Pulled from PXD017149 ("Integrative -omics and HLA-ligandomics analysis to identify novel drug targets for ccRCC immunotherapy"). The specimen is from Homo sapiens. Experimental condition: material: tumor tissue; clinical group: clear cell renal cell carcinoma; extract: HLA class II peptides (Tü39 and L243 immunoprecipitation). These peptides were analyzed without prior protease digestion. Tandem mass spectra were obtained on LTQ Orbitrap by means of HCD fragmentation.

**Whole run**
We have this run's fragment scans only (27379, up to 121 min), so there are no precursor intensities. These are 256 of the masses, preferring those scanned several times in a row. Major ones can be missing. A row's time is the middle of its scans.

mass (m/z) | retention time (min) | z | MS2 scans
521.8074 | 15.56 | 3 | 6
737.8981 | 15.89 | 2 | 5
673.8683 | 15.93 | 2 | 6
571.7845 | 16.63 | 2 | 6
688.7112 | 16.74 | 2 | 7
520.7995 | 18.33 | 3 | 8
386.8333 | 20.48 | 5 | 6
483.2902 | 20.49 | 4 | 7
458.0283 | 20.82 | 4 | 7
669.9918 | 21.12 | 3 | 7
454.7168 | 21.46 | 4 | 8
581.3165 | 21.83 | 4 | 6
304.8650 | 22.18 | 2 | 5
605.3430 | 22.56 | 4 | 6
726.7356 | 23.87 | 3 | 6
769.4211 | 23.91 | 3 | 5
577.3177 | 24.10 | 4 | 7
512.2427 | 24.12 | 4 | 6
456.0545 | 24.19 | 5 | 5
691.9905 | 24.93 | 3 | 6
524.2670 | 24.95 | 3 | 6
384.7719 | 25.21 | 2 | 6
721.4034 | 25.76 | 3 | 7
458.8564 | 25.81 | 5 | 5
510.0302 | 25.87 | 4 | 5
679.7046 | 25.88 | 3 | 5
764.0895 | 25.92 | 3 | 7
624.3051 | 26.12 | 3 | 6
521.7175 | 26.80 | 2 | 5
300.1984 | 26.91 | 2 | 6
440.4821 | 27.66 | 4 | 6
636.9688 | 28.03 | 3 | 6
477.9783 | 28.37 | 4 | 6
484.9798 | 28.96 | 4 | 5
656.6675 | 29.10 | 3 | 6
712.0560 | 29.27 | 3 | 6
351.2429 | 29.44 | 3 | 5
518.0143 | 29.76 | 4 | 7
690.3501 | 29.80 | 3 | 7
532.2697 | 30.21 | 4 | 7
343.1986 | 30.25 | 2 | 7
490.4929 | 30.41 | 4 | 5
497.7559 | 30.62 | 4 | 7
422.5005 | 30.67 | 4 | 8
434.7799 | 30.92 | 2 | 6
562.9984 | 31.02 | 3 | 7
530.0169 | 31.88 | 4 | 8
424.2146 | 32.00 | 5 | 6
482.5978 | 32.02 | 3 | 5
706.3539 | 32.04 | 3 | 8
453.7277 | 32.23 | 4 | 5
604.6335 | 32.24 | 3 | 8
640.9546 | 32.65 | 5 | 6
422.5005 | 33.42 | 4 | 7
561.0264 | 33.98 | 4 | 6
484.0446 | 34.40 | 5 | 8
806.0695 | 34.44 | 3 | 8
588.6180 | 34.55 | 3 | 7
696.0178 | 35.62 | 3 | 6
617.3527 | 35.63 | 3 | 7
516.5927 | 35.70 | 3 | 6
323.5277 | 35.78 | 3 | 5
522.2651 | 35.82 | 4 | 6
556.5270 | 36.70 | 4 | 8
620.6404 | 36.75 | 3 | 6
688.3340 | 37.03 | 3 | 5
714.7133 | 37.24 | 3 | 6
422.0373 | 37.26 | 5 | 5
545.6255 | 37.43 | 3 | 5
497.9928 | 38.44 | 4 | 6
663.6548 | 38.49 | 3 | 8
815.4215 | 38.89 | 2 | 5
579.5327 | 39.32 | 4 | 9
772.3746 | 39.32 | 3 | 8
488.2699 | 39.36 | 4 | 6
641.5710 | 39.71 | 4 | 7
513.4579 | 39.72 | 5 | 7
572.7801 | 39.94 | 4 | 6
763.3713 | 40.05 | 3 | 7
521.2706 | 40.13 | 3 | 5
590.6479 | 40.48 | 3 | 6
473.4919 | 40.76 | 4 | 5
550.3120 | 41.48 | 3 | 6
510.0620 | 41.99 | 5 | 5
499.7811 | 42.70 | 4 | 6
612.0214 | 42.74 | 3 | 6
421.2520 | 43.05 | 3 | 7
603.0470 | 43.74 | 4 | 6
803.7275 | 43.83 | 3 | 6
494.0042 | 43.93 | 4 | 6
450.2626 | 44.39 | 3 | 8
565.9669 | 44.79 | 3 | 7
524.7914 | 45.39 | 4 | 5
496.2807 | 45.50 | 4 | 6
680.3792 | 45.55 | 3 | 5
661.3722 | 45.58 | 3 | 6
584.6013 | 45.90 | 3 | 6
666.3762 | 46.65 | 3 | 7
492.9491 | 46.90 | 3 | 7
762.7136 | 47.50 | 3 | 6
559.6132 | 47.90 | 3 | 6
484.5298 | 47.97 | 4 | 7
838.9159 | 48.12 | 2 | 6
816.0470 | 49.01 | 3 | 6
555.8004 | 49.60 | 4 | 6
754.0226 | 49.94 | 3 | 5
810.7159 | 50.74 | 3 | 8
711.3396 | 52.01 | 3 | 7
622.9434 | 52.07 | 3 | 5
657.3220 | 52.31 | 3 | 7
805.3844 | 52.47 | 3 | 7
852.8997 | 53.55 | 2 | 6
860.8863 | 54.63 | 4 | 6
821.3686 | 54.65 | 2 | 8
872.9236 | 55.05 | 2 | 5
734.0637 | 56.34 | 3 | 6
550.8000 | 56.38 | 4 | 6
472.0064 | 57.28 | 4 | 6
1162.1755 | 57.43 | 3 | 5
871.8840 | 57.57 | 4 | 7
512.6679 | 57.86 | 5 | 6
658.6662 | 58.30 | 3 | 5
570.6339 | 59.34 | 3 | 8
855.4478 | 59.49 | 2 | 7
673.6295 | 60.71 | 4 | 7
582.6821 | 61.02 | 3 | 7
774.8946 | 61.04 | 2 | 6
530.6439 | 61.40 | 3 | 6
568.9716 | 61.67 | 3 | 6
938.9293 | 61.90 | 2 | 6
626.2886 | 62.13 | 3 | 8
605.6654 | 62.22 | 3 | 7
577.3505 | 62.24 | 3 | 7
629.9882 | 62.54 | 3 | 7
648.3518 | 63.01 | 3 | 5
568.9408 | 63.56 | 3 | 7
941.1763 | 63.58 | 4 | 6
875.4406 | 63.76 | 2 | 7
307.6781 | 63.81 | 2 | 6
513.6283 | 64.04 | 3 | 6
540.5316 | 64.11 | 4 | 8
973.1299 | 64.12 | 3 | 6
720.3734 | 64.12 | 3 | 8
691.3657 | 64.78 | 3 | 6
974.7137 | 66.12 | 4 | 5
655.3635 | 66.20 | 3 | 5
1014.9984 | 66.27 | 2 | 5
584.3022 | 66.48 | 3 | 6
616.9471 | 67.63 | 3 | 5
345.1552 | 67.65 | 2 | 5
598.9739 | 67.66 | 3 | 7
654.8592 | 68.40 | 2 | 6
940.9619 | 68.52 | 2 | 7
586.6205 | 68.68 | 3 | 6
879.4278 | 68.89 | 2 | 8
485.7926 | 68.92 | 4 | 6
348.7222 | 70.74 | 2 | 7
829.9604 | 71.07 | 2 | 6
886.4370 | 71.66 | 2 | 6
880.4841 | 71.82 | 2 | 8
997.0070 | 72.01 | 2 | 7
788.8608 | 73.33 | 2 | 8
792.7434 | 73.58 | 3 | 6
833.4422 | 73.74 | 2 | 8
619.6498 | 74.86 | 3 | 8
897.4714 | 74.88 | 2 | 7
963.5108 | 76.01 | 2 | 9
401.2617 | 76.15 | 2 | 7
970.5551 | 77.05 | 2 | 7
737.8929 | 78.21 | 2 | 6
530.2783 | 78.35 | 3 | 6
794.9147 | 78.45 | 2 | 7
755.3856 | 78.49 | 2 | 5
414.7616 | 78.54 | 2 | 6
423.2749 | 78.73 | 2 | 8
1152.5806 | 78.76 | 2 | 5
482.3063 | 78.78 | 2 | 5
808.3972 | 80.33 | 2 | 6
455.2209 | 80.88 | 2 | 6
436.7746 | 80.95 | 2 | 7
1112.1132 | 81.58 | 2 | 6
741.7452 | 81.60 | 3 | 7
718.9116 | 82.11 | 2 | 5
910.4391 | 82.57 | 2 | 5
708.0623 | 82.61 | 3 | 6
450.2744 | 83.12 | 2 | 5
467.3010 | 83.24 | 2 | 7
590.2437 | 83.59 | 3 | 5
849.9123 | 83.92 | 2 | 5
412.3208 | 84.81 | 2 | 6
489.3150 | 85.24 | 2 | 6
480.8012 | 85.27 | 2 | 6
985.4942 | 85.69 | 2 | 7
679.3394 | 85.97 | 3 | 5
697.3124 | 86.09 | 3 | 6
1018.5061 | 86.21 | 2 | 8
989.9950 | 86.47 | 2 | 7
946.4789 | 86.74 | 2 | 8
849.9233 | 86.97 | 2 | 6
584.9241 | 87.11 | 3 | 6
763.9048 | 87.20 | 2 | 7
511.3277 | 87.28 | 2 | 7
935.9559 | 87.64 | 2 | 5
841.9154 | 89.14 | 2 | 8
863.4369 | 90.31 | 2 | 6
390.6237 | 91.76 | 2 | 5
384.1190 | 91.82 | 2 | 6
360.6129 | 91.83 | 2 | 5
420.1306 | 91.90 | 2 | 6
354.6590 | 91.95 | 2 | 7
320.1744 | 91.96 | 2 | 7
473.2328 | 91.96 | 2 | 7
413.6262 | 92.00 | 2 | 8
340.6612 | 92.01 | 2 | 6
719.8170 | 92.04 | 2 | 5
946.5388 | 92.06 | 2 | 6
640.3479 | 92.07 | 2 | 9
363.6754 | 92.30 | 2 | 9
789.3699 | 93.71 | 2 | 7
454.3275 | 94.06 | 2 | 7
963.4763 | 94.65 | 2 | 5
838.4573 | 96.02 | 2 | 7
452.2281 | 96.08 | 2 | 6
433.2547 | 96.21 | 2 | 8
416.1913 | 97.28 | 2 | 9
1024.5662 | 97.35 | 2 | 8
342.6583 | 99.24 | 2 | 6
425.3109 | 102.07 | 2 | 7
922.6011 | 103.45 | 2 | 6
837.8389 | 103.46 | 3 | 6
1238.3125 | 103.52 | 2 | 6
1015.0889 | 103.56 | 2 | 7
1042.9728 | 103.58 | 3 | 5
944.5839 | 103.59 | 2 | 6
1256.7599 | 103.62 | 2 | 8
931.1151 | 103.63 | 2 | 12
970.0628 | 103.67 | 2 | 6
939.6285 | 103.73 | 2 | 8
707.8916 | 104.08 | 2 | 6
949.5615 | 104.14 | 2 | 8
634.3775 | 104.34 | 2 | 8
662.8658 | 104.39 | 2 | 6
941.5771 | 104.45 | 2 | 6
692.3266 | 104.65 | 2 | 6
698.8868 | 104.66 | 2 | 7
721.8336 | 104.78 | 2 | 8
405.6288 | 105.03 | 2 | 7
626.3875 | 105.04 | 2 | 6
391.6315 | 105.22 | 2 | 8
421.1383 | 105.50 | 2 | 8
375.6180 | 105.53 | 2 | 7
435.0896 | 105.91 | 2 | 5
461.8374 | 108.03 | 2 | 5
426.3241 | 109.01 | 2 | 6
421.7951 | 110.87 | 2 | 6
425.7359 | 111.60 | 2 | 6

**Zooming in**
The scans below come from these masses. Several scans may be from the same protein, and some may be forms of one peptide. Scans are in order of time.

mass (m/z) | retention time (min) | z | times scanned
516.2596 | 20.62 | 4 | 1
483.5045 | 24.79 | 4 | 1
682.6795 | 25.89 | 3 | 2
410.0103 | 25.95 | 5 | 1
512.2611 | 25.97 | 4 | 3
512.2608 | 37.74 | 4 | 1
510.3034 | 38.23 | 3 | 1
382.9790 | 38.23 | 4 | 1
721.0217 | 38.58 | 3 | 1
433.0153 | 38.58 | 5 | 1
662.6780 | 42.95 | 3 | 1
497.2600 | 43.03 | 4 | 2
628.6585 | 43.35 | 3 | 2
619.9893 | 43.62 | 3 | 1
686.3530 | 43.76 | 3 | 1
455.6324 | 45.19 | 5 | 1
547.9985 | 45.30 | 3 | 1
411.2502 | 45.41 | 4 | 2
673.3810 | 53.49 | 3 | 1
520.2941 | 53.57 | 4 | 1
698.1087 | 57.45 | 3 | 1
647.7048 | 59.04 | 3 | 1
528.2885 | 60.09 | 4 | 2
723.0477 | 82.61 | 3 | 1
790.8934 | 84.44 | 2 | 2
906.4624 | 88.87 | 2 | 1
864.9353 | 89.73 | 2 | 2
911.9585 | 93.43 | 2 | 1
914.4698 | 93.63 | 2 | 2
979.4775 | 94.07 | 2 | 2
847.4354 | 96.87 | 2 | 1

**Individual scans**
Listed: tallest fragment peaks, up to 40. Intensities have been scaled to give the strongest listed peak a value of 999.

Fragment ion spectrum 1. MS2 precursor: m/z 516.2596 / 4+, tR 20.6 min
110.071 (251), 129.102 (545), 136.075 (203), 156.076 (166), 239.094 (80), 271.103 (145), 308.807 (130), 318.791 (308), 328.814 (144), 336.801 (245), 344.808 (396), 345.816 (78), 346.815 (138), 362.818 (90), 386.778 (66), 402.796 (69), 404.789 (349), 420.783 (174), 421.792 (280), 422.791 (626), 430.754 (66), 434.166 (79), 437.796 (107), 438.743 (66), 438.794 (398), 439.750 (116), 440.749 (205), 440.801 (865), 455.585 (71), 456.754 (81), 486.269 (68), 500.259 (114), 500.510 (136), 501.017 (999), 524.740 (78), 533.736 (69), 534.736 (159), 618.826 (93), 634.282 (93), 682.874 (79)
Peptide: IRSEYKRM[Oxidation]YGKSLYHD
ID confidence: very likely
Other possibilities: n/a
Labelled peaks: 110.071 [imm. H], 136.075 [imm. Y], 271.103 [y2], 500.510 [p-CH4SO++++ 13C], 500.259 [p-CH4SO++++], 634.282 [y5], 434.166 [y3], 486.269 [b4]

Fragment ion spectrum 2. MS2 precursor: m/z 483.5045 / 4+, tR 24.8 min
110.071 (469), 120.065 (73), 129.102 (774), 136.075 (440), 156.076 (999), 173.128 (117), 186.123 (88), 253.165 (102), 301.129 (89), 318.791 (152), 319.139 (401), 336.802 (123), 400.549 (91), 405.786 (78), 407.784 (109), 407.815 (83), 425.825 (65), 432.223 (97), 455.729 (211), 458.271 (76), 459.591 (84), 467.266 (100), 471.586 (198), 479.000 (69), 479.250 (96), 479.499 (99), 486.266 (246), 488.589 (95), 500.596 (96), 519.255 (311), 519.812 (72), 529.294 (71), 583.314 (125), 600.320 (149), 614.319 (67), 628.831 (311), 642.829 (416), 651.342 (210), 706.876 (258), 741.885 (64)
Peptide: IRSEYKRMYGKSLYH
ID confidence: near certain
Other possibilities: n/a
Labelled peaks: 156.076 [y1], 110.071 [imm. H], 136.075 [imm. Y], 642.829 [b10++], 319.139 [y2], 519.255 [y4], 706.876 [b11++], 486.266 [b4], 471.586 [b11+++], 253.165 [b2-NH3], 467.266 [b7++], 479.499 [p-NH3++++ 13C], 432.223 [y3], 500.596 [b12+++], 479.250 [p-NH3++++], 301.129 [y2-H2O], 186.123 [internal-GK], 458.271 [a4], 479.000 [p-H2O++++], 614.319 [b9++], 741.885 [b12-NH3++]

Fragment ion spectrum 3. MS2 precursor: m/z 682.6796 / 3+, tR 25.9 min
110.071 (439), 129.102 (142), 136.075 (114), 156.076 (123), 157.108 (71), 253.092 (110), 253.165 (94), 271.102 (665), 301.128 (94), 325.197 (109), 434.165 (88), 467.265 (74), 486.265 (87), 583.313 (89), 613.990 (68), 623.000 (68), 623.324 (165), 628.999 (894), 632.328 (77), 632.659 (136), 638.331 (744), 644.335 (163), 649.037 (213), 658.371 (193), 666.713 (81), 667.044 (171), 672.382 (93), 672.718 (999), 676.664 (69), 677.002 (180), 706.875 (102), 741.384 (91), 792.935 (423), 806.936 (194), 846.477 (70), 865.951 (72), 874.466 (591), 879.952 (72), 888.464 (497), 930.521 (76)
Relative to scan 1, the neutral mass is about 15.99 Da lighter. Shared peaks include that scan's b4, y2 and y3.
Peptide: IRSEYKRMYGKSLYHD
ID confidence: very likely
Other possibilities: n/a
Labelled peaks: 271.102 [y2], 888.464 [b14++], 110.071 [imm. H], 806.936 [b13++], 677.002 [p-NH3+++], 136.075 [imm. Y], 253.092 [y2-H2O], 706.875 [b11++], 253.165 [b2-NH3], 741.384 [b12-H2O++], 434.165 [y3], 486.265 [b4], 467.265 [b7++], 879.952 [b14-NH3++]

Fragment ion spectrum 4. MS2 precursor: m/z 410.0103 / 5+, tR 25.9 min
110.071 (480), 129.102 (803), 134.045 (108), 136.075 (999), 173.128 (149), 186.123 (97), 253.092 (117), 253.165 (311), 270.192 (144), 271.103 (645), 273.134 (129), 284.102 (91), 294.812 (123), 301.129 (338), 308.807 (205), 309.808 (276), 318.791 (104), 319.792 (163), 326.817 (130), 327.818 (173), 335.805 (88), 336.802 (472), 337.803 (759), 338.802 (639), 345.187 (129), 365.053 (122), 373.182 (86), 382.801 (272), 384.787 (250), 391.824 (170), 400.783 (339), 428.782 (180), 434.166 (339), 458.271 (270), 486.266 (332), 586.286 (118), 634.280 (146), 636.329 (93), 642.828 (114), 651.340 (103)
The same neutral mass as scan 3, at another charge and at about the same time. The peaks in common include that scan's b4, y2 and y3.
Peptide: IRSEYKRMYGKSLYHD
ID confidence: very likely
Other possibilities: n/a
Labelled peaks: 136.075 [imm. Y], 271.103 [y2], 110.071 [imm. H], 434.166 [y3], 486.266 [b4], 253.165 [b2-NH3], 458.271 [a4], 634.280 [y5], 270.192 [b2], 253.092 [y2-H2O], 642.828 [b10++], 134.045 [y1], 373.182 [y6-NH3++]

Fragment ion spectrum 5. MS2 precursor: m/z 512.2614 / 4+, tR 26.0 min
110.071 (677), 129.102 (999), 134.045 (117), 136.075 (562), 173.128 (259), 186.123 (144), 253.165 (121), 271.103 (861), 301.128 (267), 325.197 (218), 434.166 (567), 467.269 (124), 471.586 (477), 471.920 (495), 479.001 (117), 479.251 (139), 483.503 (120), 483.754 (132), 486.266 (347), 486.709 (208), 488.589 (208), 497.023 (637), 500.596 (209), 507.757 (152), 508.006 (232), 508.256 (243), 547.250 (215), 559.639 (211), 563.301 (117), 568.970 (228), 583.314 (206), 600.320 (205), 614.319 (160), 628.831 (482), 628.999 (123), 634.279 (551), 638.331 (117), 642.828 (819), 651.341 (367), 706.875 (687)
Same neutral mass as scan 3, at another charge and at about the same time. Shared peaks include that scan's b4, b7++, b11++, y2 and y3.
Peptide: IRSEYKRMYGKSLYHD
ID confidence: near certain
Other possibilities: n/a
Labelled peaks: 271.103 [y2], 642.828 [b10++], 706.875 [b11++], 110.071 [imm. H], 434.166 [y3], 136.075 [imm. Y], 634.279 [y5], 471.920 [b11+++ 13C], 471.586 [b11+++], 486.266 [b4], 301.128 [internal-YH], 508.256 [p-NH3++++ 13C], 508.006 [p-NH3++++], 547.250 [y4], 500.596 [b12+++], 614.319 [b9++], 507.757 [p-H2O++++], 186.123 [internal-GK], 467.269 [b7++], 253.165 [b2-NH3], 638.331 [b15+++], 134.045 [y1]

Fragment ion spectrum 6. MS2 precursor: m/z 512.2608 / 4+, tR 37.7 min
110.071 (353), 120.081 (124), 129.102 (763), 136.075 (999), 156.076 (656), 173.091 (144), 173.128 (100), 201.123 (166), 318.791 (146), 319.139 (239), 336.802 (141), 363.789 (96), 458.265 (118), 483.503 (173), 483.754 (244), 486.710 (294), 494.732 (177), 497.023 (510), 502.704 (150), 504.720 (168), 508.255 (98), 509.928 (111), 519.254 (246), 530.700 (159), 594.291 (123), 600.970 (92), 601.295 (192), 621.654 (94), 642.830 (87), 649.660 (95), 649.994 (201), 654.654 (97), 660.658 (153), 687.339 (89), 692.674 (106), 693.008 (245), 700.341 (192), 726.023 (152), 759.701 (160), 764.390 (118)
Relative to scan 2, the neutral mass is about 115.03 Da heavier. Recurring here: scan 2's y1, y2 and y4. Moved by the same mass, divided by the ion's charge: that scan's b4 to 601.295 (b5 here), b10++ to 700.341 (b11++ here), b11++ to 764.390 (b12++ here), b11+++ to 509.928 (b12+++ here).
Peptide: DIRSEYKRMYGKSLYH
ID confidence: very likely
Other possibilities: n/a
Labelled peaks: 136.075 [imm. Y], 156.076 [y1], 110.071 [imm. H], 519.254 [y4], 483.754 [y15++++ 13C], 319.139 [y2], 601.295 [b5], 700.341 [b11++], 483.503 [y15++++], 201.123 [a2], 764.390 [b12++], 509.928 [b12+++], 687.339 [y6-NH3]

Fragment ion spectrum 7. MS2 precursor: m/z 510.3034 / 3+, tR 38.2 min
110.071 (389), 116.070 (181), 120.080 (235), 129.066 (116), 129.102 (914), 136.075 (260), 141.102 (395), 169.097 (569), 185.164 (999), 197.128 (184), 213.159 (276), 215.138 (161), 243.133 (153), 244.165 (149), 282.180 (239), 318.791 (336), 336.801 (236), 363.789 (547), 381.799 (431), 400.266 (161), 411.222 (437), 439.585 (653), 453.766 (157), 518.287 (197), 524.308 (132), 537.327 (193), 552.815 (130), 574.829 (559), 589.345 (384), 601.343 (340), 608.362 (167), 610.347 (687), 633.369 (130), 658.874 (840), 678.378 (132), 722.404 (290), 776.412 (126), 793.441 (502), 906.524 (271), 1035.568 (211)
Peptide: IVPALEIANAHRKP
ID confidence: near certain
Other possibilities: n/a
Labelled peaks: 185.164 [a2], 658.874 [y12++], 610.347 [y11++], 439.585 [y12+++], 169.097 [internal-PA], 574.829 [y10++], 793.441 [y7], 411.222 [internal-PALE], 141.102 [internal-PA-CO], 110.071 [imm. H], 601.343 [y11-H2O++], 722.404 [y6], 213.159 [b2], 906.524 [y8], 282.180 [internal-PAL], 1035.568 [y9], 518.287 [y9++], 537.327 [y4], 197.128 [internal-VP], 116.070 [y1], 608.362 [y5], 215.138 [internal-LE-CO], 400.266 [y3], 453.766 [y8++], 243.133 [internal-LE], 244.165 [y2], 524.308 [internal-PALEI], 776.412 [y7-NH3]

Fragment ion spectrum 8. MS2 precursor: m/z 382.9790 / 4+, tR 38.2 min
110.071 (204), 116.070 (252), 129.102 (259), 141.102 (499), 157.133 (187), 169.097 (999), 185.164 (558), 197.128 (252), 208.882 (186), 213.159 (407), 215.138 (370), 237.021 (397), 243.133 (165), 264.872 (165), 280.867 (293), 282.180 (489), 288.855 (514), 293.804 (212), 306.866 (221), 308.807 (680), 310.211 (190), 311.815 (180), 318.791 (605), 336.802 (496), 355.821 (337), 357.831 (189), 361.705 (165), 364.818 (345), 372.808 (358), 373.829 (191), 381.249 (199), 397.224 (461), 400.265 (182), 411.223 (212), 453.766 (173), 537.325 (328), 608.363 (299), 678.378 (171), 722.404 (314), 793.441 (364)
Same neutral mass as scan 7, at another charge and at about the same time. Shared peaks include scan 7's b2, y1, y3, y4, y5, y6, y7 and y8++.
Peptide: IVPALEIANAHRKP
ID confidence: near certain
Other possibilities: n/a
Labelled peaks: 185.164 [a2], 282.180 [internal-PAL], 397.224 [y7++], 213.159 [b2], 793.441 [y7], 537.325 [y4], 722.404 [y6], 608.363 [y5], 116.070 [y1], 411.223 [internal-PALE], 110.071 [imm. H], 381.249 [b4], 310.211 [b3], 400.265 [y3], 453.766 [y8++], 361.705 [y6++]

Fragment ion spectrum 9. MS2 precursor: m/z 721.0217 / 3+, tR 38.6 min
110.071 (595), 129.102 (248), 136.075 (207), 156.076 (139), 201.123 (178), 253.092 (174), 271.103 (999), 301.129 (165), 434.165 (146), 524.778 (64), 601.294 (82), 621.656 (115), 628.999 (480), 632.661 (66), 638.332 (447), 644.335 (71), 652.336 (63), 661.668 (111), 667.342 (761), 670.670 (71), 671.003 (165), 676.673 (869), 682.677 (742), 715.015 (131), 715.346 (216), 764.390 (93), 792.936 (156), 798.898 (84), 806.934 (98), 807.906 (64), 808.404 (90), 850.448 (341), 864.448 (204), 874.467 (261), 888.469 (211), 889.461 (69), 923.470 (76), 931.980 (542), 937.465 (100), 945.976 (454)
Against scan 3, this peptide measures about 115.03 Da heavier. Recurring here: that scan's y2 and y3. Shifted by that mass, divided by the ion's charge: that scan's b4 to 601.294 (b5 here), b7++ to 524.778 (b8++ here), b11++ to 764.390 (b12++ here), b13++ to 864.448 (b14++ here), b14++ to 945.976 (b15++ here).
Peptide: DIRSEYKRMYGKSLYHD
ID confidence: very likely
Other possibilities: n/a
Labelled peaks: 271.103 [y2], 682.677 [y16+++], 110.071 [imm. H], 945.976 [b15++], 715.346 [p-NH3+++], 136.075 [imm. Y], 864.448 [b14++], 201.123 [a2], 253.092 [y2-H2O], 434.165 [y3], 715.015 [p-H2O+++], 937.465 [b15-NH3++], 764.390 [b12++], 808.404 [b13++ 13C], 798.898 [b13-H2O++], 601.294 [b5], 524.778 [b8++], 807.906 [b13++]

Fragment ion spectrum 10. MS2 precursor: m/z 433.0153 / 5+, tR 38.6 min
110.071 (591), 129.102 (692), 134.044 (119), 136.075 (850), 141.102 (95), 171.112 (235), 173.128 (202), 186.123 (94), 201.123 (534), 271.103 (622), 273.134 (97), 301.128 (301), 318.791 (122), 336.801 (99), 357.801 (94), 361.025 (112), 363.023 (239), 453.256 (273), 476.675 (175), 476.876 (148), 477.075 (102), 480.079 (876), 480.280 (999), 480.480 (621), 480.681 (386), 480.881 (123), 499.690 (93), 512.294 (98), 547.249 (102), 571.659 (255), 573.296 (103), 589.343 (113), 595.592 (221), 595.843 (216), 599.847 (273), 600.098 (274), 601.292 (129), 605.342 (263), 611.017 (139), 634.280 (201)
Compared with scan 5, the neutral mass is about 115.02 Da heavier. Recurring here: scan 5's y1, y2, y4 and y5. Moved by the same mass: scan 5's b4 to 601.292 (b5 here).
Peptide: DIRSEYKRMYGKSLYHD
ID confidence: very likely
Other possibilities: n/a
Labelled peaks: 136.075 [imm. Y], 271.103 [y2], 110.071 [imm. H], 201.123 [a2], 634.280 [y5], 601.292 [b5], 134.044 [y1], 573.296 [a5], 547.249 [y4]

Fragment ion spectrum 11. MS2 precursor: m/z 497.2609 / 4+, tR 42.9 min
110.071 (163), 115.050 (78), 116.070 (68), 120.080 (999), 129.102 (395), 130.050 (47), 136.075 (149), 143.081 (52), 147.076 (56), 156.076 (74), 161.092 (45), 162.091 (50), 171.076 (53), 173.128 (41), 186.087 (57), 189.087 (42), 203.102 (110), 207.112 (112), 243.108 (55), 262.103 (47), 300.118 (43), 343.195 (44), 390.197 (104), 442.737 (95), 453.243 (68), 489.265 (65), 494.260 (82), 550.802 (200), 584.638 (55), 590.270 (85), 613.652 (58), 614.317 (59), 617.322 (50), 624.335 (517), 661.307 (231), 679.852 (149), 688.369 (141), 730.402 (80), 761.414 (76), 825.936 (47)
Peptide: FSTEFQRMKTLQVKDQ
ID confidence: near certain
Other possibilities: n/a
Labelled peaks: 120.080 [imm. F], 207.112 [a2], 390.197 [y3], 730.402 [y6], 761.414 [y12++], 489.265 [y4], 613.652 [y15+++], 147.076 [y1], 584.638 [y14+++], 617.322 [y5], 130.050 [y1-NH3], 262.103 [y2], 825.936 [y13++], 343.195 [internal-TLQ]

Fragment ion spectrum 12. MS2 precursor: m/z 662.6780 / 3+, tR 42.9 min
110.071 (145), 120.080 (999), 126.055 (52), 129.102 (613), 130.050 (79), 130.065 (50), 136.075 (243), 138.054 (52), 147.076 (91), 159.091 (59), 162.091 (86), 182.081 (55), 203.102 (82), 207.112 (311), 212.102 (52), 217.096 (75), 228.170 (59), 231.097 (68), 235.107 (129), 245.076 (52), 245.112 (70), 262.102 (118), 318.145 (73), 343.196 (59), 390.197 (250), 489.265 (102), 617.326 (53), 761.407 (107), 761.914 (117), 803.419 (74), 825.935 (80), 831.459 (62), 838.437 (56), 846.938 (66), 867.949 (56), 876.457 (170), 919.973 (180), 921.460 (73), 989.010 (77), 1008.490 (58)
The same neutral mass as scan 11, in a different charge state and at about the same time. Shared peaks include scan 11's y1, y2, y3, y4, y5, y12++ and y13++.
Peptide: FSTEFQRMKTLQVKDQ
ID confidence: near certain
Other possibilities: n/a
Labelled peaks: 120.080 [imm. F], 207.112 [a2], 390.197 [y3], 919.973 [y15++], 876.457 [y14++], 235.107 [b2], 262.102 [y2], 761.914 [y12++ 13C], 761.407 [y12++], 489.265 [y4], 147.076 [y1], 203.102 [internal-TE-CO], 825.935 [y13++], 130.050 [y1-NH3], 217.096 [b2-H2O], 318.145 [b3-H2O], 231.097 [internal-TE], 831.459 [y7], 343.196 [internal-TLQ], 228.170 [internal-VK], 867.949 [y14-NH3++], 617.326 [y5], 245.076 [y2-NH3]

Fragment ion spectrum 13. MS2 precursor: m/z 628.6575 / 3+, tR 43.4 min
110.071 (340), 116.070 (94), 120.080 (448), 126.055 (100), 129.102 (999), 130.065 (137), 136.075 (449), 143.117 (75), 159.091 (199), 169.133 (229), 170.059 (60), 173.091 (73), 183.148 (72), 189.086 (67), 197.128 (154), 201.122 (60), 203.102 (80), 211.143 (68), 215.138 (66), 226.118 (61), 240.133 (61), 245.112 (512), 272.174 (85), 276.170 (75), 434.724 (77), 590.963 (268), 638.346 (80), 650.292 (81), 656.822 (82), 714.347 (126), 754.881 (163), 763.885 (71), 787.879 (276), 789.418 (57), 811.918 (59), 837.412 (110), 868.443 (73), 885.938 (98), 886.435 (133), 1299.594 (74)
Peptide: IPVFKNMADAMRKHPE
ID confidence: very likely
Other possibilities: n/a
Labelled peaks: 245.112 [y2], 120.080 [imm. F], 110.071 [imm. H], 787.879 [y13++], 590.963 [y15+++], 886.435 [y15++ 13C], 714.347 [y12++], 837.412 [y14++], 885.938 [y15++], 650.292 [y11++], 434.724 [y7++], 1299.594 [y11], 868.443 [y7], 183.148 [a2], 211.143 [b2], 811.918 [b14-NH3++]

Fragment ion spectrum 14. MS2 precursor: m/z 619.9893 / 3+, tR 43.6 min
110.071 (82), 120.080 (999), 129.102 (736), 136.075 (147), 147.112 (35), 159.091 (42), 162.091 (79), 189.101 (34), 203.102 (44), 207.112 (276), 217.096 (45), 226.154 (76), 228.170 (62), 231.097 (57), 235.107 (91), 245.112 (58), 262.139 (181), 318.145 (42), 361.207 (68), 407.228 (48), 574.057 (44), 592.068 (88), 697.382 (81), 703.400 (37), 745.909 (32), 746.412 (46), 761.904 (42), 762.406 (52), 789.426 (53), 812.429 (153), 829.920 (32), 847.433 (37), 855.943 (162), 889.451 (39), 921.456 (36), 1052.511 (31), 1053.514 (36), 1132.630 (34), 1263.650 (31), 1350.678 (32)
Compared with scan 12, the neutral mass is about 128.07 Da lighter. The peaks in common include that scan's b2. Shifted by that mass, divided by the ion's charge: scan 12's y3 to 262.139 (y2 here), y4 to 361.207 (y3 here), y7 to 703.400 (y6 here), y12++ to 697.382 (y11++ here), y13++ to 761.904 (y12++ here).
Peptide: FSTEFQRMKTLQVKD
ID confidence: near certain
Other possibilities: n/a
Labelled peaks: 120.080 [imm. F], 207.112 [a2], 262.139 [y2], 855.943 [y14++], 812.429 [y13++], 235.107 [b2], 697.382 [y11++], 361.207 [y3], 228.170 [internal-VK], 245.112 [y2-NH3], 231.097 [internal-TE], 762.406 [y12++ 13C], 217.096 [b2-H2O], 203.102 [internal-TE-CO], 318.145 [b3-H2O], 761.904 [y12++], 847.433 [y14-NH3++], 703.400 [y6]

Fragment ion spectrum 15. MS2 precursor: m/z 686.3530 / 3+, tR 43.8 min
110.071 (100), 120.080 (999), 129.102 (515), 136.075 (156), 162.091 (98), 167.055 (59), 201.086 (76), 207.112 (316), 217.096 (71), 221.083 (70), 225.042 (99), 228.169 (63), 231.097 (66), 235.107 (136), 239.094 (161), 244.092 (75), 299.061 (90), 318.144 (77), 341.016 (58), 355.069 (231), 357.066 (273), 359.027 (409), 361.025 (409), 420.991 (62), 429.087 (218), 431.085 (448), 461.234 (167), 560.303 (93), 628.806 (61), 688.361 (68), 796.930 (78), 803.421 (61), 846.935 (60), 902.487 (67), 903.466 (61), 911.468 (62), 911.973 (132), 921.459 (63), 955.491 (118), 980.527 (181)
Relative to scan 12, this peptide measures about 71.03 Da heavier. Recurring here: scan 12's b2. Shifted by that mass, divided by the ion's charge: that scan's y3 to 461.234 (y4 here), y4 to 560.303 (y5 here), y5 to 688.361 (y6 here), y7 to 902.487 (y8 here), y12++ to 796.930 (y13++ here).
Peptide: FSTEFQRMKTLQVKDQA
ID confidence: near certain
Other possibilities: n/a
Labelled peaks: 120.080 [imm. F], 207.112 [a2], 461.234 [y4], 235.107 [b2], 911.973 [y15++], 955.491 [y16++], 560.303 [y5], 796.930 [y13++], 318.144 [b3-H2O], 201.086 [y2-NH3], 217.096 [b2-H2O], 688.361 [y6], 902.487 [y8], 911.468 [b15-H2O++], 903.466 [y15-NH3++], 628.806 [b10++]

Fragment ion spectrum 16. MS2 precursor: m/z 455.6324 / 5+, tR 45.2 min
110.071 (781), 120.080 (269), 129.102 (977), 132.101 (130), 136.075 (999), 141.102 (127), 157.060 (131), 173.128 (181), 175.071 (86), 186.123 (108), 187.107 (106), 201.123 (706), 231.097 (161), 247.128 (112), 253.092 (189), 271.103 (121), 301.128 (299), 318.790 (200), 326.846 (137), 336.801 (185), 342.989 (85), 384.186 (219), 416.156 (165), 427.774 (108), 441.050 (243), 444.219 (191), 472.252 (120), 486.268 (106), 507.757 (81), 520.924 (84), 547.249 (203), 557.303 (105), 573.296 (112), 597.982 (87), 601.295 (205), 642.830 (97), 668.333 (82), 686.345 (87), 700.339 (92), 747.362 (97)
Compared with scan 9, this peptide measures about 113.08 Da heavier. The peaks in common include scan 9's b5. Moved by the same mass: scan 9's y2 to 384.186 (y3 here), y3 to 547.249 (y4 here).
Peptide: DIRSEYKRMYGKSLYHDI
ID confidence: very likely
Other possibilities: n/a
Labelled peaks: 136.075 [imm. Y], 110.071 [imm. H], 201.123 [a2], 301.128 [internal-YH], 384.186 [y3], 601.295 [b5], 547.249 [y4], 253.092 [internal-HD], 416.156 [internal-YHD], 132.101 [y1], 472.252 [b4], 247.128 [y2], 573.296 [a5], 186.123 [internal-GK], 486.268 [internal-IRSE], 747.362 [y6], 700.339 [b11++]

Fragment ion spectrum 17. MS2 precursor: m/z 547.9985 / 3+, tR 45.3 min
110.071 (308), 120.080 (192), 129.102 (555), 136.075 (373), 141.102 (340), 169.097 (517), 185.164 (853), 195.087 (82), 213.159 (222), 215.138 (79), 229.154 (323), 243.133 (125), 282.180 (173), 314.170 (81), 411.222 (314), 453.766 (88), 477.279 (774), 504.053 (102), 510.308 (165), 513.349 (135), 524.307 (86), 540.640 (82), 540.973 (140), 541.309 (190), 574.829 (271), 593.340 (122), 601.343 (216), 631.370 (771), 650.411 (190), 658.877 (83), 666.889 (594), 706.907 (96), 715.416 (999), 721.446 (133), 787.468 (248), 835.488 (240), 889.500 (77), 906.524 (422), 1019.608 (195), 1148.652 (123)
Against scan 7, the neutral mass is about 113.09 Da heavier. The peaks in common include scan 7's b2. Moved by the same mass: that scan's y1 to 229.154 (y2 here), y3 to 513.349 (y4 here), y4 to 650.411 (y5 here), y5 to 721.446 (y6 here), y6 to 835.488 (y7 here).
Peptide: IVPALEIANAHRKPL
ID confidence: near certain
Other possibilities: n/a
Labelled peaks: 715.416 [y13++], 185.164 [a2], 477.279 [y13+++], 631.370 [y11++], 666.889 [y12++], 169.097 [internal-PA], 906.524 [y8], 141.102 [internal-PA-CO], 229.154 [y2], 411.222 [internal-PALE], 110.071 [imm. H], 574.829 [y10++], 835.488 [y7], 213.159 [b2], 1019.608 [y9], 650.411 [y5], 282.180 [internal-PAL], 510.308 [y9++], 513.349 [y4], 721.446 [y6], 243.133 [internal-LE], 1148.652 [y10], 706.907 [y13-NH3++], 453.766 [y8++], 524.307 [internal-PALEI], 314.170 [internal-ALE], 215.138 [internal-LE-CO], 889.500 [y8-NH3]

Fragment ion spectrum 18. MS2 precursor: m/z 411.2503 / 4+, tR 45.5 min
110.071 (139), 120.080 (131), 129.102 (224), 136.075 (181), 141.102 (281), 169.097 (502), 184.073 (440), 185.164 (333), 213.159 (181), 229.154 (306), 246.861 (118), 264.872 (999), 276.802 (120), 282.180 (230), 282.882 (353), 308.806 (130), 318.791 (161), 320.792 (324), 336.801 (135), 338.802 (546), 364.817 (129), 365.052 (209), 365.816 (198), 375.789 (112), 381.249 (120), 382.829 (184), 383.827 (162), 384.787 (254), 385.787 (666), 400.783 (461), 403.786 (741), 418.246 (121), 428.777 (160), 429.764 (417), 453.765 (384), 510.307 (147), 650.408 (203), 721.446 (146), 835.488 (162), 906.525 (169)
The same neutral mass as scan 17, at another charge and at about the same time. The peaks in common include that scan's b2, y2, y5, y6, y7, y8, y8++ and y9++.
Peptide: IVPALEIANAHRKPL
ID confidence: near certain
Other possibilities: n/a
Labelled peaks: 453.765 [y8++], 185.164 [a2], 229.154 [y2], 282.180 [internal-PAL], 650.408 [y5], 213.159 [b2], 906.525 [y8], 835.488 [y7], 510.307 [y9++], 721.446 [y6], 110.071 [imm. H], 418.246 [y7++], 381.249 [b4]

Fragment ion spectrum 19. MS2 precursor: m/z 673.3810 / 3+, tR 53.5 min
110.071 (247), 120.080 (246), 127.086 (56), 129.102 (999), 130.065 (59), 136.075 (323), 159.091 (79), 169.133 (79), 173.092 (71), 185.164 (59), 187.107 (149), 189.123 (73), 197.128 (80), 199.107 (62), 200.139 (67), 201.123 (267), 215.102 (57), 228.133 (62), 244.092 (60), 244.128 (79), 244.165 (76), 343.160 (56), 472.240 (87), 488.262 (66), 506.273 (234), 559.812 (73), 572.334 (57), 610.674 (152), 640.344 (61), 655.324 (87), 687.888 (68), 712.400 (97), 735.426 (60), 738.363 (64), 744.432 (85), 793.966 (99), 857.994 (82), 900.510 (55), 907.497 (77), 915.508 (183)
Peptide: DLKDKYKNIGAKLVQDVA
ID confidence: very likely
Other possibilities: n/a
Labelled peaks: 136.075 [imm. Y], 201.123 [a2], 915.508 [b16++], 793.966 [b14++], 472.240 [b4], 744.432 [b13++], 857.994 [b15++], 189.123 [y2], 559.812 [b9++], 687.888 [b12++], 735.426 [b13-H2O++], 343.160 [internal-VQD], 900.510 [y9]

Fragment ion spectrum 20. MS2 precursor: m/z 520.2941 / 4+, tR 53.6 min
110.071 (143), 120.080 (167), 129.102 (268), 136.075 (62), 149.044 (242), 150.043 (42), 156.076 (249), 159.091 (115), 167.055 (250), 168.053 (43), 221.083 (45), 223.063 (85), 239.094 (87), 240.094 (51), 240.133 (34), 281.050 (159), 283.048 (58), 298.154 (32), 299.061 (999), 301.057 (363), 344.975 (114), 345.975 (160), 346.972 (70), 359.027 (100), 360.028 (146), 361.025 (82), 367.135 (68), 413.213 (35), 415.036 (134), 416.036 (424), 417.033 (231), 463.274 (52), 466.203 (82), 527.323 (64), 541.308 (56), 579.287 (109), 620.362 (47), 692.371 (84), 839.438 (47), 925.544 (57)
Peptide: NDHVLLFWKSLALKEKH
ID confidence: near certain
Other possibilities: n/a
Labelled peaks: 156.076 [y1], 120.080 [imm. F], 110.071 [imm. H], 159.091 [imm. W], 579.287 [b5], 692.371 [b6], 466.203 [b4], 367.135 [b3], 527.323 [y9++], 925.544 [y8], 541.308 [y4], 463.274 [y8++], 620.362 [y10++], 839.438 [b7], 413.213 [y3]

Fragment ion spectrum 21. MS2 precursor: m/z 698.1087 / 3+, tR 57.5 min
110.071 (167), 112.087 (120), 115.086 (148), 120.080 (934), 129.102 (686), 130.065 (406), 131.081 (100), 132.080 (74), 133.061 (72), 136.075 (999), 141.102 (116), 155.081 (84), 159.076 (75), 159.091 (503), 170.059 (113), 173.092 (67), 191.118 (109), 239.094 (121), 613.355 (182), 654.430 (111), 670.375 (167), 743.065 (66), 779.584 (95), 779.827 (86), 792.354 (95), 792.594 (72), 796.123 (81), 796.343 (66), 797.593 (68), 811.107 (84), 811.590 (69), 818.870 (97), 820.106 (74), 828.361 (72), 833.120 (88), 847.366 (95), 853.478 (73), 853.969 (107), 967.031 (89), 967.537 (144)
Peptide: no confident match

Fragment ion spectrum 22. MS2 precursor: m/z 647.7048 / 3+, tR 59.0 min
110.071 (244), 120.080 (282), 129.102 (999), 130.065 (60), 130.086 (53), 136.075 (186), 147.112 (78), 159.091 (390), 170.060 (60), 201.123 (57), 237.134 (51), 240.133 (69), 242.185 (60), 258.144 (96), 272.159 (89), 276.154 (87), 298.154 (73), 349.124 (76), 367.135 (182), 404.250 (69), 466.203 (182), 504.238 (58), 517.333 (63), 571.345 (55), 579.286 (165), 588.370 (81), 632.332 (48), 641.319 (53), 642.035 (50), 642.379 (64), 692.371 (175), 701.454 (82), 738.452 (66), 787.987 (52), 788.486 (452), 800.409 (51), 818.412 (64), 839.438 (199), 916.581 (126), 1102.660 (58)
Compared with scan 20, the neutral mass is about 137.05 Da lighter. Recurring here: that scan's b3, b4, b5, b6 and b7. Moved by the same mass: that scan's y3 to 276.154 (y2 here), y4 to 404.250 (y3 here), y8 to 788.486 (y7 here).
Peptide: NDHVLLFWKSLALKEK
ID confidence: near certain
Other possibilities: n/a
Labelled peaks: 129.102 [y1-H2O], 788.486 [y7], 159.091 [imm. W], 120.080 [imm. F], 110.071 [imm. H], 839.438 [b7], 466.203 [b4], 367.135 [b3], 692.371 [b6], 579.286 [b5], 916.581 [y8], 258.144 [y2-H2O], 272.159 [internal-SLA], 276.154 [y2], 701.454 [y6], 588.370 [y5], 147.112 [y1], 349.124 [b3-H2O], 404.250 [y3], 738.452 [y12++], 517.333 [y4], 242.185 [internal-LK], 1102.660 [y9], 201.123 [internal-SL], 571.345 [y5-NH3], 130.086 [y1-NH3], 787.987 [y13++], 237.134 [internal-HV]

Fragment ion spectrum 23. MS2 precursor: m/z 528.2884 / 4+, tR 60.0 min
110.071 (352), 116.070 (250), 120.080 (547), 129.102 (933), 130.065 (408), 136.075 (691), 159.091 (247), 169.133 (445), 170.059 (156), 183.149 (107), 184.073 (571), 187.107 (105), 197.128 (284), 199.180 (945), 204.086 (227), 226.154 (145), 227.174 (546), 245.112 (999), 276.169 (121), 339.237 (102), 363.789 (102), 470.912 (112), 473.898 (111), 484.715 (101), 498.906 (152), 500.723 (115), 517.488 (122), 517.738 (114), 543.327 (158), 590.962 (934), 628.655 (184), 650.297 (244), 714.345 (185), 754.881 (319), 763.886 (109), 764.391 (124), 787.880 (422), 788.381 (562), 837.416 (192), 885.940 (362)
Against scan 13, this peptide measures about 226.17 Da heavier. The peaks in common include that scan's y2, y11++, y12++, y13++, y14++, y15++ and y15+++.
Peptide: ILIPVFKNMADAMRKHPE
ID confidence: very likely
Other possibilities: n/a
Labelled peaks: 245.112 [y2], 199.180 [a2], 590.962 [y15+++], 788.381 [y13++ 13C], 120.080 [imm. F], 227.174 [b2], 169.133 [internal-PV-CO], 787.880 [y13++], 885.940 [y15++], 110.071 [imm. H], 197.128 [internal-PV], 650.297 [y11++], 837.416 [y14++], 714.345 [y12++], 628.655 [y16+++], 276.169 [internal-FK]

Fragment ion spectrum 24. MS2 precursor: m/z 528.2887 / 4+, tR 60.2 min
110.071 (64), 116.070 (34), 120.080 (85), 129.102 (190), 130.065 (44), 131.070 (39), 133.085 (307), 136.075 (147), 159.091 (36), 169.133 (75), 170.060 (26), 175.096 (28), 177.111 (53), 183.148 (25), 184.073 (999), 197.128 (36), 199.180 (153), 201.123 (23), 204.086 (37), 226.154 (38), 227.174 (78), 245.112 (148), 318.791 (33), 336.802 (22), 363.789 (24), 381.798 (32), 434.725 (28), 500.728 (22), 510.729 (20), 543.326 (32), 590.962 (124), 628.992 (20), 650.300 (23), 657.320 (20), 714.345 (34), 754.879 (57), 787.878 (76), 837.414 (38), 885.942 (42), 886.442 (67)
Same precursor as scan 23 and at about the same time. The peaks in common include that scan's b2, y2, y11++, y12++, y13++, y14++, y15++ and y15+++.
Peptide: ILIPVFKNMADAMRKHPE
ID confidence: very likely
Other possibilities: n/a
Labelled peaks: 199.180 [a2], 245.112 [y2], 590.962 [y15+++], 120.080 [imm. F], 227.174 [b2], 787.878 [y13++], 886.442 [y15++ 13C], 110.071 [imm. H], 885.942 [y15++], 837.414 [y14++], 714.345 [y12++], 434.725 [y7++], 650.300 [y11++]

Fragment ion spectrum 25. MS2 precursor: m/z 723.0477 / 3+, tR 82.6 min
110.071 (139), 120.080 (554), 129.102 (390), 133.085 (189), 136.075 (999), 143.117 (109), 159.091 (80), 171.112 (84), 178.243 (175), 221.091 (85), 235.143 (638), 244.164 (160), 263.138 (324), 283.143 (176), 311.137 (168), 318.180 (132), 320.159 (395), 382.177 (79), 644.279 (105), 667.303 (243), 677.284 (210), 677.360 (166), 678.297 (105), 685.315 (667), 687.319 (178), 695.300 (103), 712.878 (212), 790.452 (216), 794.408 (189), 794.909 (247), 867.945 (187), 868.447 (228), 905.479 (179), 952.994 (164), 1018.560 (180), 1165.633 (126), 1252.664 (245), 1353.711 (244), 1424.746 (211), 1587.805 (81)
Peptide: VYGIFYATSFLDLYRNPK
ID confidence: near certain
Other possibilities: n/a
Labelled peaks: 136.075 [imm. Y], 235.143 [a2], 120.080 [imm. F], 320.159 [b3], 129.102 [y1-H2O], 263.138 [b2], 794.909 [y13++ 13C], 1252.664 [y10], 1353.711 [y11], 868.447 [y14++ 13C], 790.452 [y6], 712.878 [y12++], 1424.746 [y12], 794.408 [y13++], 867.945 [y14++], 1018.560 [y8], 905.479 [y7], 283.143 [internal-FY-CO], 311.137 [internal-FY], 952.994 [y16++], 244.164 [y2], 318.180 [internal-GIF], 1165.633 [y9], 143.117 [internal-GI-CO], 221.091 [internal-YG], 171.112 [internal-GI], 1587.805 [y13], 382.177 [internal-FYA]

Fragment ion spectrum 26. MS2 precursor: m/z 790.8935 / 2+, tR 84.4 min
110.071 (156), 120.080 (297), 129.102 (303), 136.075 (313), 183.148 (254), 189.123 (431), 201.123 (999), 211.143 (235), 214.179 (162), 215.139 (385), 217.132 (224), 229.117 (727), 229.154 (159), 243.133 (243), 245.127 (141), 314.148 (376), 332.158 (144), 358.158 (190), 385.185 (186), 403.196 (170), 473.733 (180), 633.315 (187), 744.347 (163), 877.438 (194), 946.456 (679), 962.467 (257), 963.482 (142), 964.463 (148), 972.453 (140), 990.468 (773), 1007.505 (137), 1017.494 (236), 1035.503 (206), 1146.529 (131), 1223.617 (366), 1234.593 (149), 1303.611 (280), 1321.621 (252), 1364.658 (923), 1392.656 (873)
Peptide: DLEPFRMTPFSAIG
ID confidence: very likely
Other possibilities: n/a
Labelled peaks: 201.123 [a2], 1364.658 [a12], 1392.656 [b12], 990.468 [b8], 229.117 [b2], 189.123 [y2], 215.139 [internal-LE-CO], 314.148 [internal-PFS-H2O], 1223.617 [y11], 120.080 [imm. F], 1303.611 [b11-H2O], 962.467 [y9-NH3], 1321.621 [b11], 243.133 [internal-LE], 217.132 [internal-PF-CO], 358.158 [b3], 633.315 [internal-PFRMT], 403.196 [internal-PFSA], 1234.593 [b10], 332.158 [internal-PFS], 245.127 [internal-PF], 972.453 [b8-H2O]

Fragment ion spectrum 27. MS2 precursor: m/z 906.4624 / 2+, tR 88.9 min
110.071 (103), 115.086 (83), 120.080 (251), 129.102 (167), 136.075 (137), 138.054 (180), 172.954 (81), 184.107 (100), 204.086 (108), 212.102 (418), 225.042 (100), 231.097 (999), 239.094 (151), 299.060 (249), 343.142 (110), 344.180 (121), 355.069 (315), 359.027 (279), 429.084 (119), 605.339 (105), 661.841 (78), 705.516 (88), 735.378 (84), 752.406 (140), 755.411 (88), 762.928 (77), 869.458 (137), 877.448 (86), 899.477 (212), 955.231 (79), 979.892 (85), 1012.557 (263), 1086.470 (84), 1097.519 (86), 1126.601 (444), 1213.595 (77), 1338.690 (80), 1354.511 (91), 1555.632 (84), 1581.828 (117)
Peptide: SGLPLHFFINPNMLPD
ID confidence: very likely
Other possibilities: n/a
Labelled peaks: 231.097 [y2], 1126.601 [b10], 212.102 [internal-NP], 1012.557 [b9], 120.080 [imm. F], 899.477 [b8], 752.406 [b7], 344.180 [y3], 1581.828 [b14], 343.142 [internal-PNM], 605.339 [b6], 110.071 [imm. H], 184.107 [internal-NP-CO]

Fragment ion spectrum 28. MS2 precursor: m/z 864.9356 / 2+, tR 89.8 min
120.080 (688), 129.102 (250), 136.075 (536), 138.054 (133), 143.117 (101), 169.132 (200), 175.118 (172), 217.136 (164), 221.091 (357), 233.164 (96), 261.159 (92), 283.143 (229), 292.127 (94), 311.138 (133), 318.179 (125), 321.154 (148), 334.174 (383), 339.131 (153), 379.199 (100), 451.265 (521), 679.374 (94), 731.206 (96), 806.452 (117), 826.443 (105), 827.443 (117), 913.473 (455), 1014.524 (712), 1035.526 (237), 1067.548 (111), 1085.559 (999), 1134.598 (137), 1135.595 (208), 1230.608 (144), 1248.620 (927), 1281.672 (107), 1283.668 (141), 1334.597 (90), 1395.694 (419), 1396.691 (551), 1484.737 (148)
Peptide: YGIFYATSFLDLYR
ID confidence: near certain
Other possibilities: n/a
Labelled peaks: 1085.559 [y9], 1248.620 [y10], 1014.524 [y8], 120.080 [imm. F], 1396.691 [y11 13C], 136.075 [imm. Y], 451.265 [y3], 913.473 [y7], 1395.694 [y11], 334.174 [b3], 221.091 [b2], 283.143 [internal-FY-CO], 175.118 [y1], 321.154 [y2-NH3], 1230.608 [y10-H2O], 311.138 [internal-FY], 318.179 [internal-GIF], 1067.548 [y9-H2O], 826.443 [y6], 233.164 [internal-IF-CO], 679.374 [y5], 261.159 [internal-IF]

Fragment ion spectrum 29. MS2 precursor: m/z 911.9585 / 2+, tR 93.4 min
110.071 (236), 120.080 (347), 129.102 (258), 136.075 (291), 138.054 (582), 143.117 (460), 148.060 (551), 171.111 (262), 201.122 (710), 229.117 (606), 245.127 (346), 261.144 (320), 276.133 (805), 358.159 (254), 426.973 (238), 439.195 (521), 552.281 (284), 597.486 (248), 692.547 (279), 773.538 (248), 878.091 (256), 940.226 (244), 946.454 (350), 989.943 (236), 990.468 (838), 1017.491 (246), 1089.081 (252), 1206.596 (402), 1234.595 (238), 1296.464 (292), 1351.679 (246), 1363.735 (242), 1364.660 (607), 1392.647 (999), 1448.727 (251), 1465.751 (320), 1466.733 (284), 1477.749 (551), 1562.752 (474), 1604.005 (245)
Compared with scan 26, this peptide measures about 242.13 Da heavier. The peaks in common include that scan's b2, b3, b8, b10 and b12. Moved by the same mass: scan 26's y11 to 1465.751 (y13 here).
Peptide: DLEPFRMTPFSAIGLE
ID confidence: very likely
Other possibilities: n/a
Labelled peaks: 1392.647 [b12], 990.468 [b8], 201.122 [a2], 1364.660 [a12], 229.117 [b2], 148.060 [y1], 1562.752 [b14], 1206.596 [a10], 120.080 [imm. F], 261.144 [y2], 1465.751 [y13], 358.159 [b3], 1448.727 [y13-NH3], 1351.679 [y12-NH3], 1234.595 [b10]

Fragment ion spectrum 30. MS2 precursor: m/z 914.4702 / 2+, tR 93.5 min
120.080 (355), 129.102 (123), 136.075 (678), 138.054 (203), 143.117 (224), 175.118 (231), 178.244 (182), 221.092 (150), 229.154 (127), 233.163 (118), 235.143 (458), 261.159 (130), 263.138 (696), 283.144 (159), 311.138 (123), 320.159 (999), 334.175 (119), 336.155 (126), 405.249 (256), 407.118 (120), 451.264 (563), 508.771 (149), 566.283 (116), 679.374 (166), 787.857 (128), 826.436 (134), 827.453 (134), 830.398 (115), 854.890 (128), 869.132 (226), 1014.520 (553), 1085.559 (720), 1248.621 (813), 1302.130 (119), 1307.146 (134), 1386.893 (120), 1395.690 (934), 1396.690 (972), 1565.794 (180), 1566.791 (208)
Relative to scan 28, this peptide measures about 99.07 Da heavier. Recurring here: scan 28's y1, y3, y5, y6, y8, y9, y10 and y11. Shifted by that mass: scan 28's b2 to 320.159 (b3 here).
Peptide: VYGIFYATSFLDLYR
ID confidence: near certain
Other possibilities: n/a
Labelled peaks: 320.159 [b3], 1396.690 [y11 13C], 1395.690 [y11], 1248.621 [y10], 1085.559 [y9], 263.138 [b2], 136.075 [imm. Y], 451.264 [y3], 1014.520 [y8], 235.143 [a2], 120.080 [imm. F], 175.118 [y1], 1566.791 [y13 13C], 1565.794 [y13], 679.374 [y5], 283.144 [internal-FY-CO], 221.092 [internal-YG], 826.436 [y6], 261.159 [internal-IF], 336.155 [internal-YAT], 311.138 [internal-FY], 334.175 [internal-YGI], 233.163 [internal-IF-CO]

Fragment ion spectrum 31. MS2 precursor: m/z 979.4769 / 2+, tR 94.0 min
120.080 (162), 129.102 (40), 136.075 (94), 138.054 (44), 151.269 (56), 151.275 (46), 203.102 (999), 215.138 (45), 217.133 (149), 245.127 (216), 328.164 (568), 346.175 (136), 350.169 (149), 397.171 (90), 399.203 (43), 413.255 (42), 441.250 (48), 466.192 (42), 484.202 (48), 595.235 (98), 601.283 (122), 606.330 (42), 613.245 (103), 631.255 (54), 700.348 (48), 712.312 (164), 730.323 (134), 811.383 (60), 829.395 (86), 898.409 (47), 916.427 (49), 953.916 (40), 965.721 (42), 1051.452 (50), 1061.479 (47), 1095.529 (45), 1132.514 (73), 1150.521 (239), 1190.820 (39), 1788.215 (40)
Peptide: EPTSSEVVSYAPFTLFPS
ID confidence: very likely
Other possibilities: n/a
Labelled peaks: 203.102 [y2], 328.164 [internal-PFT-H2O], 1150.521 [b11], 245.127 [internal-PF], 712.312 [b7-H2O], 120.080 [imm. F], 217.133 [internal-PF-CO], 350.169 [y3], 346.175 [internal-PFT], 730.323 [b7], 601.283 [internal-PTSSEV], 613.245 [b6-H2O], 136.075 [imm. Y], 397.171 [b4-H2O], 829.395 [b8], 1132.514 [b11-H2O], 811.383 [b8-H2O], 631.255 [b6], 916.427 [b9], 484.202 [b5-H2O], 1061.479 [b10-H2O], 898.409 [b9-H2O], 215.138 [internal-TL], 606.330 [internal-PFTLF]

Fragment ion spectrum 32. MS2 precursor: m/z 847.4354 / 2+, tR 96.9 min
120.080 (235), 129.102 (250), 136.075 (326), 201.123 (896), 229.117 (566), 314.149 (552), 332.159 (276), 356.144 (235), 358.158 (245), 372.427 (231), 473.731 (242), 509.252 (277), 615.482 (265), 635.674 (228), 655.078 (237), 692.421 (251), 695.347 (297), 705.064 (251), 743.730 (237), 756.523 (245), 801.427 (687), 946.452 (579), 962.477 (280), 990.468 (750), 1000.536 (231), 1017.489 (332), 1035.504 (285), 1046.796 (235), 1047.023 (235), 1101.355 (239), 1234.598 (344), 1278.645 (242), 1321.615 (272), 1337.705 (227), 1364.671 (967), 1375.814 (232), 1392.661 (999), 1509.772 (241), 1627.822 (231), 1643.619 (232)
Relative to scan 26, this peptide measures about 113.08 Da heavier. Recurring here: scan 26's b2, b3, b8, b10, b11 and b12.
Peptide: DLEPFRMTPFSAIGL
ID confidence: very likely
Other possibilities: n/a
Labelled peaks: 1392.661 [b12], 201.123 [a2], 990.468 [b8], 229.117 [b2], 314.149 [internal-PFS-H2O], 1234.598 [b10], 962.477 [a8], 332.159 [internal-PFS], 1321.615 [b11], 358.158 [b3], 120.080 [imm. F]

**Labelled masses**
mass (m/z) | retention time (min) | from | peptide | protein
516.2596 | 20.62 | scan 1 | IRSEYKRM[Oxidation]YGKSLYHD | ANXA11
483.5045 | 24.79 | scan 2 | IRSEYKRMYGKSLYH | ANXA11
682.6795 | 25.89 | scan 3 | IRSEYKRMYGKSLYHD | ANXA11
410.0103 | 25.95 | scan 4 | IRSEYKRMYGKSLYHD | ANXA11
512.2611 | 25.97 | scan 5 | IRSEYKRMYGKSLYHD | ANXA11
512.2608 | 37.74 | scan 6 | DIRSEYKRMYGKSLYH | ANXA11
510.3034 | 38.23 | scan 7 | IVPALEIANAHRKP | HSPD1
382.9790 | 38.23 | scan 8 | IVPALEIANAHRKP | HSPD1
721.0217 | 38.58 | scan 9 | DIRSEYKRMYGKSLYHD | ANXA11
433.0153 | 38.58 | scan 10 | DIRSEYKRMYGKSLYHD | ANXA11
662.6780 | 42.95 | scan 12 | FSTEFQRMKTLQVKDQ | MPEG1
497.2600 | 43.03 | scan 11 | FSTEFQRMKTLQVKDQ | MPEG1
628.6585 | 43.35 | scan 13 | IPVFKNMADAMRKHPE | ACLY
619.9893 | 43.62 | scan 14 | FSTEFQRMKTLQVKD | MPEG1
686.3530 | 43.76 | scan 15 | FSTEFQRMKTLQVKDQA | MPEG1
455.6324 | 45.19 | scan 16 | DIRSEYKRMYGKSLYHDI | ANXA11
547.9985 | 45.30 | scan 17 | IVPALEIANAHRKPL | HSPD1
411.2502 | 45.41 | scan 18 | IVPALEIANAHRKPL | HSPD1
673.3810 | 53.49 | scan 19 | DLKDKYKNIGAKLVQDVA | HSPD1
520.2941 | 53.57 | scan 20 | NDHVLLFWKSLALKEKH | SORL1
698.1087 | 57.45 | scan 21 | unknown | -
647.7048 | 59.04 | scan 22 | NDHVLLFWKSLALKEK | SORL1
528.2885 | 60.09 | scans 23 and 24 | ILIPVFKNMADAMRKHPE | ACLY
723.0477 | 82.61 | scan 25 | VYGIFYATSFLDLYRNPK | SORL1
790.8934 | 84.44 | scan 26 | DLEPFRMTPFSAIG | CANX
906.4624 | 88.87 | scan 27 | SGLPLHFFINPNMLPD | MPEG1
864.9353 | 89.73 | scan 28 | YGIFYATSFLDLYR | SORL1
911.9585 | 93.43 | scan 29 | DLEPFRMTPFSAIGLE | CANX
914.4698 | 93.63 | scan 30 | VYGIFYATSFLDLYR | SORL1
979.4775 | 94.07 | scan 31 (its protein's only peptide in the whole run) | EPTSSEVVSYAPFTLFPS | GSS (rests on one peptide)
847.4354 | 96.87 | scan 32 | DLEPFRMTPFSAIGL | CANX

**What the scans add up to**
- Scans 1, 2, 3, 4, 5, 6, 9, 10 and 16: 5 peptides of Annexin A11 (ANXA11, P50995). These scans cover residues 468-485 of its 505 residues.
- Scans 7, 8, 17, 18 and 19: 3 peptides of 60 kDa heat shock protein, mitochondrial (HSPD1, P10809). These scans cover residues 85-102 and 257-271 of its 573 residues.
- Scans 11, 12, 14, 15 and 27: 4 peptides of Macrophage-expressed gene 1 protein (MPEG1, Q2M385). These scans cover residues 129-145 and 306-321 of its 716 residues.
- Scans 13, 23 and 24: 2 peptides of ATP-citrate synthase (ACLY, P53396). These scans cover residues 548-565 of its 1101 residues.
- Scans 20, 22, 25, 28 and 30: 5 peptides of Sortilin-related receptor (SORL1, Q92673). These scans cover residues 1869-1886 and 2036-2052 of its 2214 residues.
- Scans 26, 29 and 32: 3 peptides of Calnexin (CANX, P27824). These scans cover residues 410-425 of its 592 residues.